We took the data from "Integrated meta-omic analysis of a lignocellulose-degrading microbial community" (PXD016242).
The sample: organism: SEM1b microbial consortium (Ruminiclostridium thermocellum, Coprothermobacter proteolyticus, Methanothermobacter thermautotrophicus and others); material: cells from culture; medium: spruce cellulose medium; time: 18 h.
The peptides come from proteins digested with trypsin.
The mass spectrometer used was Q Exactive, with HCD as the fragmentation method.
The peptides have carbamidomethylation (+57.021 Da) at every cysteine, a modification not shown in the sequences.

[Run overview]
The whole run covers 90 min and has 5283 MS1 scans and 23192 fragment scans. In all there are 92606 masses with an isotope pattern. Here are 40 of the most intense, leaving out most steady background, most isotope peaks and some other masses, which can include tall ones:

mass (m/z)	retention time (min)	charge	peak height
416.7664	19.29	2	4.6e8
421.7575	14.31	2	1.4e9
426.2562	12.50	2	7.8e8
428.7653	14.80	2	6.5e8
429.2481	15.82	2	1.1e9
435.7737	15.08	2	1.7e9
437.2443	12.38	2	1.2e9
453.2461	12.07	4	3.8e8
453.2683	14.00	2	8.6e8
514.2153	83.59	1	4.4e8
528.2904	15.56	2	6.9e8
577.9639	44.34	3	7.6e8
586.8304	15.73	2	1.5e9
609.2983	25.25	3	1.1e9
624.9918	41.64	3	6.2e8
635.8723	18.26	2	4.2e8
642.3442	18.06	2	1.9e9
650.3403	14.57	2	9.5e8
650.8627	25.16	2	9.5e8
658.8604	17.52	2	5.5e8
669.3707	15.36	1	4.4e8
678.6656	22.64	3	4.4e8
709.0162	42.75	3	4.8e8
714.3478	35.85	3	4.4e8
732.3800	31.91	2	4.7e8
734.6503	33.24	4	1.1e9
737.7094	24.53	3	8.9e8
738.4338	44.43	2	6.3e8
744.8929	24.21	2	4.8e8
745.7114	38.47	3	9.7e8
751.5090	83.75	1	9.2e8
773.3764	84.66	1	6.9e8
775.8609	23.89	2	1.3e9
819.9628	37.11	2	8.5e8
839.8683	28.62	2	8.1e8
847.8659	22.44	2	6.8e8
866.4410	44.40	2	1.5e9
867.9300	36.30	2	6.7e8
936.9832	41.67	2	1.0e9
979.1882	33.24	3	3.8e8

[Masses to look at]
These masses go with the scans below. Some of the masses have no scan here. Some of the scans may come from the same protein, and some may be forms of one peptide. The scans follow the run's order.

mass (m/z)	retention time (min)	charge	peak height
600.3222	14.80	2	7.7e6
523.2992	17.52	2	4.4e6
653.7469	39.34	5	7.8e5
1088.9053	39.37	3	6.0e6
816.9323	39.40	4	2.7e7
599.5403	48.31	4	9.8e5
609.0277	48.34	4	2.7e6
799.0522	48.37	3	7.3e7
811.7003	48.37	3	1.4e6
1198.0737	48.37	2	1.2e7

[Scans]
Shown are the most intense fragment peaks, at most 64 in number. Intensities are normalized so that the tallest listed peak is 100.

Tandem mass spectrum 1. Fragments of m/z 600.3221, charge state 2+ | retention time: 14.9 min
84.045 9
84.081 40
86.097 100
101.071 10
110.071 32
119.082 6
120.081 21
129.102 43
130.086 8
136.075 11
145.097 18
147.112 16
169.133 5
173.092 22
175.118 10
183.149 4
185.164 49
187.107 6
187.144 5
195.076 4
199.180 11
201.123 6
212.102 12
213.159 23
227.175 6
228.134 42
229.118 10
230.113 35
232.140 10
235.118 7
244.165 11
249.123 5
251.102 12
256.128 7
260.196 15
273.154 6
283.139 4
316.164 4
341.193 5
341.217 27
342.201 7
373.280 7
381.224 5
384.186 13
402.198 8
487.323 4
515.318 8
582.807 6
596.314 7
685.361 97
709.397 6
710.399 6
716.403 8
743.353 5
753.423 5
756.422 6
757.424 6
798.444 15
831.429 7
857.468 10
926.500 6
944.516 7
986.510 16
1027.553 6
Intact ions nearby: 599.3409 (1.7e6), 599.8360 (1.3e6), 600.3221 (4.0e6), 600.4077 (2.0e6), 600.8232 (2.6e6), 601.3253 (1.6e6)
Explained peaks: 175.12 is y1 +R | 232.14 is y2 +G | 685.36 is y6 | 798.44 is y7 +I | 926.50 is y8 +Q | 1027.55 is y9 +T | 173.09 is b2 +TA | 402.20 is b4 +TQ | 256.13 is b3-H2O | 384.19 is b4-H2O | 145.10 is a2 | 84.05 is Imm-E-H2O | 86.10 is Imm-L/I | 101.07 is Imm-Q
Peptide matches:
- TATQIPNIEGR (99%)
Protein: CobW/HypB/UreG nucleotide-binding domain-containing protein (COPRO5265_1089, B5Y9F3, Coprothermobacter proteolyticus)

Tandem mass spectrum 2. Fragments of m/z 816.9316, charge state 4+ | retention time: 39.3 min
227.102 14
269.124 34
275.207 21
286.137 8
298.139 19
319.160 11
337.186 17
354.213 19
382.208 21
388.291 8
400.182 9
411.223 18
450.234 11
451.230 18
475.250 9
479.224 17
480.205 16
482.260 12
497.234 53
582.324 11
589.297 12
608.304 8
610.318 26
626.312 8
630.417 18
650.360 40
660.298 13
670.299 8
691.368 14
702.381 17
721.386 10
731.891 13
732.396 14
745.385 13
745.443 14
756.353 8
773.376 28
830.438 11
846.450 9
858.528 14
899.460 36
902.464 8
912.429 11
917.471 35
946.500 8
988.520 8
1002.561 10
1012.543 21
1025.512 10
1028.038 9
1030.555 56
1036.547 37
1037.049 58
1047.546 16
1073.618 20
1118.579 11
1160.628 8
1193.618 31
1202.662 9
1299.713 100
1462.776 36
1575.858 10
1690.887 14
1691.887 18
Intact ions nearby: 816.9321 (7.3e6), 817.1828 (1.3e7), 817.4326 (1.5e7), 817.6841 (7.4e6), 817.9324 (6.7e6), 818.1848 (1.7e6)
Explained peaks: 275.21 is y2 +KK | 388.29 is y3 +I | 630.42 is y5 +EL | 745.44 is y6 +D | 858.53 is y7 +L | 1073.62 is y9 +SQ | 1202.66 is y10 +E | 1299.71 is y11 +P | 650.36 is y11++ | 1462.78 is y12 +Y | 731.89 is y12++ | 1575.86 is y13 +I | 1690.89 is y14 +D | 1036.55 is y18++ | 691.37 is y18+++ | 589.30 is b5 | 702.38 is b6 +L | 830.44 is b8 +AG | 917.47 is b9 +S | 1030.56 is b10 +L | 1193.62 is b11 +Y | 1028.04 is y18-NH3++ | 899.46 is b9-H2O | 450.23 is b9-H2O++ | 1012.54 is b10-H2O | 1002.56 is a10 | 227.10 is internal PE | 269.12 is internal PNG | 286.14 is internal GID | 298.14 is internal PAE | 382.21 is internal PNGI | 400.18 is internal NGID | 411.22 is internal PAEL | 482.26 is internal PAELA | 497.23 is internal PNGID | 610.32 is internal PNGIDI | 670.30 is internal PESQLD | 732.40 is y12++ iso1 | 1037.05 is y18++ iso1 | 1691.89 is y14 iso1
Peptide matches:
- KYPAELAGSLYPNGIDIYPESQLDELIKK (99%)
Protein: CobW/HypB/UreG nucleotide-binding domain-containing protein (COPRO5265_1089, B5Y9F3, Coprothermobacter proteolyticus)

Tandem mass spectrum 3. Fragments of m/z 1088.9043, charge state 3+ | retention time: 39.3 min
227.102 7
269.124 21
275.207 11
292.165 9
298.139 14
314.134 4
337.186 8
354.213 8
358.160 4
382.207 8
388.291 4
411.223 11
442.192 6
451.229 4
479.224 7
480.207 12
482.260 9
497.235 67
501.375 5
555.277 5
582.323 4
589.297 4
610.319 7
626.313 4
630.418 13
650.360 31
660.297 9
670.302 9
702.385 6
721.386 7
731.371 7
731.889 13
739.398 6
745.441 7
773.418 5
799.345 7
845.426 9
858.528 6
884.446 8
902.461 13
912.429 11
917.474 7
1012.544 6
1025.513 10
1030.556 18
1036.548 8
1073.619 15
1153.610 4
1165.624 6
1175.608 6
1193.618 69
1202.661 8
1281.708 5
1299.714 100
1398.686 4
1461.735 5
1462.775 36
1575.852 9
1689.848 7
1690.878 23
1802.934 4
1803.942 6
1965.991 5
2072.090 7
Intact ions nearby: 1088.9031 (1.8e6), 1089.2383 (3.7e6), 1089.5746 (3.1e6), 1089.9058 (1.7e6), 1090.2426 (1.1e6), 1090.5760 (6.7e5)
The same neutral mass as scan 2, at another charge and at about the same time. Shared peaks include that scan's y10, y11, y11++, y12, y12++, y13, y14 and y18++.
Explained peaks: 275.21 is y2 +KK | 388.29 is y3 +I | 501.38 is y4 +L | 630.42 is y5 +E | 745.44 is y6 +D | 858.53 is y7 +L | 1073.62 is y9 +SQ | 1202.66 is y10 +E | 1299.71 is y11 +P | 650.36 is y11++ | 1462.78 is y12 +Y | 731.89 is y12++ | 1575.85 is y13 +I | 1690.88 is y14 +D | 2072.09 is y18 | 1036.55 is y18++ | 292.17 is b2 +KY | 589.30 is b5 +PAE | 702.39 is b6 +L | 773.42 is b7 +A | 917.47 is b9 +GS | 1030.56 is b10 +L | 1193.62 is b11 +Y | 1461.74 is b14 +PNG | 731.37 is b14++ | 1689.85 is b16 +ID | 845.43 is b16++ | 1802.93 is b17 +I | 1965.99 is b18 +Y | 1281.71 is y11-H2O | 1165.62 is y20-H2O++ | 1012.54 is b10-H2O | 1175.61 is b11-H2O | 227.10 is internal PE | 269.12 is internal PNG | 298.14 is internal PAE | 314.13 is internal PES | 358.16 is internal LDE | 382.21 is internal PNGI | 411.22 is internal PAEL | 442.19 is internal PESQ | 482.26 is internal PAELA | 497.24 is internal PNGID | 555.28 is internal PESQL | 610.32 is internal PNGIDI | 670.30 is internal PESQLD | 1803.94 is b17 iso1
Peptide matches:
- KYPAELAGSLYPNGIDIYPESQLDELIKK (99%)
Protein: CobW/HypB/UreG nucleotide-binding domain-containing protein (COPRO5265_1089, B5Y9F3, Coprothermobacter proteolyticus)

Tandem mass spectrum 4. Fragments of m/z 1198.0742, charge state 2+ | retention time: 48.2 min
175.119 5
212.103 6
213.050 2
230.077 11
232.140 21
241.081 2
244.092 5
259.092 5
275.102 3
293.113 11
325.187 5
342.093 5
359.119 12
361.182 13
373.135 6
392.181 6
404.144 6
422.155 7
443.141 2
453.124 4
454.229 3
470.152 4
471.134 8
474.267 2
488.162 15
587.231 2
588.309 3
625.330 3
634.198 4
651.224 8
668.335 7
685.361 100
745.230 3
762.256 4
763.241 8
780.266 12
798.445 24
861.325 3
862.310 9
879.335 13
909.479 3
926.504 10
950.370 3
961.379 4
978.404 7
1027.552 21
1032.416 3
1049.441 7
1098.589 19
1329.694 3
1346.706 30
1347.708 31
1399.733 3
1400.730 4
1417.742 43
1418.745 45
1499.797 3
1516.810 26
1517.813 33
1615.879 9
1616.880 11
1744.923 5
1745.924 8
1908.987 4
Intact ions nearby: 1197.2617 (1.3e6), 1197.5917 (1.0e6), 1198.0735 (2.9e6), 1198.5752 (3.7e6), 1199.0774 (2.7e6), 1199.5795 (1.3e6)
Compared with scan 1, this peptide measures about 1195.50 Da heavier. Shared peaks include that scan's y1, y2, y6, y7, y8 and y9.
Explained peaks: 175.12 is y1 +R | 232.14 is y2 +G | 361.18 is y3 +E | 474.27 is y4 +I | 588.31 is y5 +N | 685.36 is y6 +P | 798.45 is y7 +I | 926.50 is y8 +Q | 1027.55 is y9 +T | 1098.59 is y10 +A | 1346.71 is y12 +FT | 1417.74 is y13 +A | 1516.81 is y14 +V | 1615.88 is y15 +V | 1744.92 is y16 +E | 230.08 is b2 +DN | 359.12 is b3 +E | 488.16 is b4 +E | 651.22 is b5 +Y | 780.27 is b6 +E | 879.34 is b7 +V | 978.40 is b8 +V | 1049.44 is b9 +A | 668.34 is y6-NH3 | 909.48 is y8-NH3 | 1399.73 is y13-H2O | 213.05 is b2-NH3 | 342.09 is b3-NH3 | 470.15 is b4-H2O | 471.13 is b4-NH3 | 634.20 is b5-NH3 | 762.26 is b6-H2O | 763.24 is b6-NH3 | 861.33 is b7-H2O | 862.31 is b7-NH3 | 961.38 is b8-NH3 | 1032.42 is b9-NH3 | 212.10 is internal PN | 241.08 is internal EE-H2O | 244.09 is internal NE | 259.09 is internal EE | 275.10 is internal EY-H2O | 293.11 is internal EY | 325.19 is internal IPN | 373.14 is internal NEE | 392.18 is internal YEV | 404.14 is internal EEY-H2O | 422.16 is internal EEY | 454.23 is internal PNIE | 1347.71 is y12 iso1 | 1400.73 is y13-H2O iso1 | 1418.75 is y13 iso1 | 1517.81 is y14 iso1 | 1616.88 is y15 iso1 | 1745.92 is y16 iso1
Peptide matches:
- DNEEYEVVAFTATQIPNIEGR (98%)
Protein: CobW/HypB/UreG nucleotide-binding domain-containing protein (COPRO5265_1089, B5Y9F3, Coprothermobacter proteolyticus)

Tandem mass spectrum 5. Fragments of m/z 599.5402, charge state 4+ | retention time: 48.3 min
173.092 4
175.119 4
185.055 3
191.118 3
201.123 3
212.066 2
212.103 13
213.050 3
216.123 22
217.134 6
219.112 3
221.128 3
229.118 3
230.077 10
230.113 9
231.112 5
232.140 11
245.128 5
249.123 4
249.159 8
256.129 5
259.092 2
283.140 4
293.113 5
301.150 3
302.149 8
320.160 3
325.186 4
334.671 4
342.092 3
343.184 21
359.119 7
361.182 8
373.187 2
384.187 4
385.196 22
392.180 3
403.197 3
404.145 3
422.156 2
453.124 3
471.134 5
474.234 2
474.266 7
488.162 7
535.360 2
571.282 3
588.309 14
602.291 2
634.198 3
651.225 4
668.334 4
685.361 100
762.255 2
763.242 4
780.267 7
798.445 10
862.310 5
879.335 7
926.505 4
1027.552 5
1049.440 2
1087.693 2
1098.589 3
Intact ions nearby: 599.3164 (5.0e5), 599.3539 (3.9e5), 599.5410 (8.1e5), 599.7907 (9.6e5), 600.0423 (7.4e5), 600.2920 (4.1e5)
Same neutral mass as scan 4, at another charge and at about the same time. Shared peaks include that scan's y3, y4, y5, y6, y7, y8, y9 and y10.
Explained peaks: 175.12 is y1 +R | 232.14 is y2 +G | 361.18 is y3 +E | 474.27 is y4 +I | 588.31 is y5 +N | 685.36 is y6 +P | 343.18 is y6++ | 798.45 is y7 +I | 926.51 is y8 +Q | 1027.55 is y9 +T | 1098.59 is y10 +A | 230.08 is b2 +DN | 359.12 is b3 +E | 488.16 is b4 +E | 651.23 is b5 +Y | 780.27 is b6 +E | 879.34 is b7 +V | 1049.44 is b9 +VA | 571.28 is y5-NH3 | 668.33 is y6-NH3 | 334.67 is y6-NH3++ | 212.07 is b2-H2O | 213.05 is b2-NH3 | 342.09 is b3-NH3 | 471.13 is b4-NH3 | 634.20 is b5-NH3 | 762.26 is b6-H2O | 763.24 is b6-NH3 | 862.31 is b7-NH3 | 173.09 is internal TA | 191.12 is internal AF-CO | 201.12 is internal EV-CO | 212.10 is internal PN | 219.11 is internal AF | 221.13 is internal FT-CO | 229.12 is internal EV | 230.11 is internal TQ | 231.11 is internal FT-H2O | 249.12 is internal FT | 259.09 is internal EE | 283.14 is internal ATQ-H2O | 293.11 is internal EY | 301.15 is internal ATQ | 302.15 is internal AFT-H2O | 320.16 is internal AFT | 325.19 is internal IPN | 392.18 is internal YEV | 404.15 is internal EEY-H2O | 422.16 is internal EEY
Peptide matches:
- DNEEYEVVAFTATQIPNIEGR (99%)
Protein: CobW/HypB/UreG nucleotide-binding domain-containing protein (COPRO5265_1089, B5Y9F3, Coprothermobacter proteolyticus)

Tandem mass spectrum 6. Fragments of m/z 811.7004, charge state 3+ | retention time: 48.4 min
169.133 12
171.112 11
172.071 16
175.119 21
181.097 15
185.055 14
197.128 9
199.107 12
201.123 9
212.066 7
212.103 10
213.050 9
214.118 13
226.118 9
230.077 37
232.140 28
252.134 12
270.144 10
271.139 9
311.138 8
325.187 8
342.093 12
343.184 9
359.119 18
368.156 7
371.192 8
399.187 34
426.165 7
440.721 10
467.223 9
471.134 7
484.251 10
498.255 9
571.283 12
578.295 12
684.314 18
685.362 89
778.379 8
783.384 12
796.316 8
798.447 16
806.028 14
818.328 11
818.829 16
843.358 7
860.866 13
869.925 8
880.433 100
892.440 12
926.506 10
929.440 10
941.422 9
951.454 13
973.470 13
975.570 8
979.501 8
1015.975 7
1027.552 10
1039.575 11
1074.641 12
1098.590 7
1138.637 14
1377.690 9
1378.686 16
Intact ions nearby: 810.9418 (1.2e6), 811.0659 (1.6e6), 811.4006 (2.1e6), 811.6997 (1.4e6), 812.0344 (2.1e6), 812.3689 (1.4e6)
Against scan 4, this peptide measures about 37.95 Da heavier. The peaks in common include that scan's b3, y1, y2, y6, y7, y8, y9 and y10.
Explained peaks: 175.12 is y1 +R | 232.14 is y2 +G | 181.10 is y3++ +E | 685.36 is y6 +PNI | 343.18 is y6++ | 798.45 is y7 +I | 926.51 is y8 +Q | 1027.55 is y9 +T | 1098.59 is y10 +A | 973.47 is y17++ | 230.08 is b2 +DN | 359.12 is b3 +E | 571.28 is y5-NH3 | 212.07 is b2-H2O | 213.05 is b2-NH3 | 342.09 is b3-NH3 | 471.13 is b4-NH3 | 806.03 is precursor-NH3+++ | 325.19 is internal IPN
Peptide matches:
- DNEEYEVVAFTATQIPNIEGR and a calcium ion in place of two protons (+37.947 Da), position not fixed by the fragments (90%)
Protein: CobW/HypB/UreG nucleotide-binding domain-containing protein (COPRO5265_1089, B5Y9F3, Coprothermobacter proteolyticus)

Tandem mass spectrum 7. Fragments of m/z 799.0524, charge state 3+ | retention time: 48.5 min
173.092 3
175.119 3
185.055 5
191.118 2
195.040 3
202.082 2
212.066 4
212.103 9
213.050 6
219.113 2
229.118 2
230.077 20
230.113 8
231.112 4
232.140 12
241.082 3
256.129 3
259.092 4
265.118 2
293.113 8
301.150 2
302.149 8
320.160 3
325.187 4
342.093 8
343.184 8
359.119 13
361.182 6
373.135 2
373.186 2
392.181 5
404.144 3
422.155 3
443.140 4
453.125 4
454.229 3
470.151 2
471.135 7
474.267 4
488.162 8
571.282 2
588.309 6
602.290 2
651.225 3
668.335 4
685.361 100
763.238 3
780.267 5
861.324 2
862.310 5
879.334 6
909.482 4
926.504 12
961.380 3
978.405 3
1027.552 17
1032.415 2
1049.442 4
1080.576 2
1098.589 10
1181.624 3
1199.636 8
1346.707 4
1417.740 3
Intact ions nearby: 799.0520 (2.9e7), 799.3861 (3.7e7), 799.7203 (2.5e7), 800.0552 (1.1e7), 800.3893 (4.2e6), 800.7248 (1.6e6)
The same neutral mass as scan 4, in a different charge state and at about the same time. The peaks in common include that scan's y4, y5, y6, y8, y9, y10, y12 and y13.
Explained peaks: 175.12 is y1 +R | 232.14 is y2 +G | 361.18 is y3 +E | 474.27 is y4 +I | 588.31 is y5 +N | 685.36 is y6 +P | 343.18 is y6++ | 926.50 is y8 +QI | 1027.55 is y9 +T | 1098.59 is y10 +A | 1199.64 is y11 +T | 1346.71 is y12 +F | 1417.74 is y13 +A | 230.08 is b2 +DN | 359.12 is b3 +E | 488.16 is b4 +E | 651.23 is b5 +Y | 780.27 is b6 +E | 879.33 is b7 +V | 978.41 is b8 +V | 1049.44 is b9 +A | 571.28 is y5-NH3 | 668.34 is y6-NH3 | 909.48 is y8-NH3 | 1080.58 is y10-H2O | 1181.62 is y11-H2O | 212.07 is b2-H2O | 213.05 is b2-NH3 | 342.09 is b3-NH3 | 470.15 is b4-H2O | 471.14 is b4-NH3 | 763.24 is b6-NH3 | 861.32 is b7-H2O | 862.31 is b7-NH3 | 961.38 is b8-NH3 | 1032.42 is b9-NH3 | 202.08 is a2 | 173.09 is internal TA | 191.12 is internal AF-CO | 212.10 is internal PN | 219.11 is internal AF | 229.12 is internal EV | 230.11 is internal TQ | 241.08 is internal EE-H2O | 259.09 is internal EE | 265.12 is internal EY-CO | 293.11 is internal EY | 301.15 is internal ATQ | 302.15 is internal AFT-H2O | 320.16 is internal AFT | 325.19 is internal IPN | 373.14 is internal NEE | 392.18 is internal YEV | 404.14 is internal EEY-H2O | 422.16 is internal EEY | 454.23 is internal PNIE
Peptide matches:
- DNEEYEVVAFTATQIPNIEGR (98%)
Protein: CobW/HypB/UreG nucleotide-binding domain-containing protein (COPRO5265_1089, B5Y9F3, Coprothermobacter proteolyticus)

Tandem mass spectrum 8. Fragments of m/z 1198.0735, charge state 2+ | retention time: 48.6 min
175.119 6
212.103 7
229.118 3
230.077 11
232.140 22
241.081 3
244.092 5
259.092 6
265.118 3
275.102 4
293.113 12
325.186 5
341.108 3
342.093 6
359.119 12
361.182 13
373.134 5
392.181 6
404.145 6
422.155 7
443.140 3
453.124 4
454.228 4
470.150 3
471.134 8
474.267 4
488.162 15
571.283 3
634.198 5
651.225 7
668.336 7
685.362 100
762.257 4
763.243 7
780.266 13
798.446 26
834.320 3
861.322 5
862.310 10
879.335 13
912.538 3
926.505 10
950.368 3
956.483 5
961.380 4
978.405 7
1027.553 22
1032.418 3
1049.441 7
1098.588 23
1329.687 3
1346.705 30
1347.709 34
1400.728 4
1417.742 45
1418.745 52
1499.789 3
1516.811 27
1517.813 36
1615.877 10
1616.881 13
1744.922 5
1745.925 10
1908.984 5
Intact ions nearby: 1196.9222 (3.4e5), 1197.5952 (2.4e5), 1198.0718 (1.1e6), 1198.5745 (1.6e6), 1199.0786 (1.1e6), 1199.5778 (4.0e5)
Same neutral mass as scan 5, at another charge and at about the same time. The peaks in common include that scan's y2, y3, y4, y6, y7, y8, y9 and y10.
Explained peaks: 175.12 is y1 +R | 232.14 is y2 +G | 361.18 is y3 +E | 474.27 is y4 +I | 685.36 is y6 +PN | 798.45 is y7 +I | 926.51 is y8 +Q | 1027.55 is y9 +T | 1098.59 is y10 +A | 1346.71 is y12 +FT | 1417.74 is y13 +A | 1516.81 is y14 +V | 1615.88 is y15 +V | 1744.92 is y16 +E | 230.08 is b2 +DN | 359.12 is b3 +E | 488.16 is b4 +E | 651.23 is b5 +Y | 780.27 is b6 +E | 879.34 is b7 +V | 978.41 is b8 +V | 1049.44 is b9 +A | 571.28 is y5-NH3 | 668.34 is y6-NH3 | 1329.69 is y12-NH3 | 1400.73 is y13-NH3 | 1499.79 is y14-NH3 | 341.11 is b3-H2O | 342.09 is b3-NH3 | 470.15 is b4-H2O | 471.13 is b4-NH3 | 634.20 is b5-NH3 | 762.26 is b6-H2O | 763.24 is b6-NH3 | 861.32 is b7-H2O | 862.31 is b7-NH3 | 961.38 is b8-NH3 | 1032.42 is b9-NH3 | 212.10 is internal PN | 229.12 is internal EV | 241.08 is internal EE-H2O | 244.09 is internal NE | 259.09 is internal EE | 265.12 is internal EY-CO | 275.10 is internal EY-H2O | 293.11 is internal EY | 325.19 is internal IPN | 373.13 is internal NEE | 392.18 is internal YEV | 404.15 is internal EEY-H2O | 422.16 is internal EEY | 454.23 is internal PNIE | 1347.71 is y12 iso1 | 1418.75 is y13 iso1 | 1517.81 is y14 iso1 | 1616.88 is y15 iso1 | 1745.93 is y16 iso1
Peptide matches:
- DNEEYEVVAFTATQIPNIEGR (98%)
Protein: CobW/HypB/UreG nucleotide-binding domain-containing protein (COPRO5265_1089, B5Y9F3, Coprothermobacter proteolyticus)

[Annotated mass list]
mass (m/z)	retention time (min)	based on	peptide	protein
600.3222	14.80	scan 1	TATQIPNIEGR	CobW/HypB/UreG nucleotide-binding domain-containing protein (B5Y9F3)
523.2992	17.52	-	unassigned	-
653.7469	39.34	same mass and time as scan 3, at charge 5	KYPAELAGSLYPNGIDIYPESQLDELIKK	CobW/HypB/UreG nucleotide-binding domain-containing protein (B5Y9F3)
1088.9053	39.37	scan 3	KYPAELAGSLYPNGIDIYPESQLDELIKK	CobW/HypB/UreG nucleotide-binding domain-containing protein (B5Y9F3)
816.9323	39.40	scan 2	KYPAELAGSLYPNGIDIYPESQLDELIKK	CobW/HypB/UreG nucleotide-binding domain-containing protein (B5Y9F3)
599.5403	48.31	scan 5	DNEEYEVVAFTATQIPNIEGR	CobW/HypB/UreG nucleotide-binding domain-containing protein (B5Y9F3)
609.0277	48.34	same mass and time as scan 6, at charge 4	DNEEYEVVAFTATQIPNIEGR with a calcium ion in place of two protons (+37.947 Da); the site is not settled	CobW/HypB/UreG nucleotide-binding domain-containing protein (B5Y9F3)
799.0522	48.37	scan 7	DNEEYEVVAFTATQIPNIEGR	CobW/HypB/UreG nucleotide-binding domain-containing protein (B5Y9F3)
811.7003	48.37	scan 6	DNEEYEVVAFTATQIPNIEGR and a calcium ion in place of two protons (+37.947 Da), position not fixed by the fragments	CobW/HypB/UreG nucleotide-binding domain-containing protein (B5Y9F3)
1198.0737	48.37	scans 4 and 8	DNEEYEVVAFTATQIPNIEGR	CobW/HypB/UreG nucleotide-binding domain-containing protein (B5Y9F3)

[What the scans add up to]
- Scans 1, 2, 3, 4, 5, 6, 7 and 8: 3 peptides of CobW/HypB/UreG nucleotide-binding domain-containing protein (COPRO5265_1089, B5Y9F3, Coprothermobacter proteolyticus). These scans cover residues 24-73 of its 438 residues.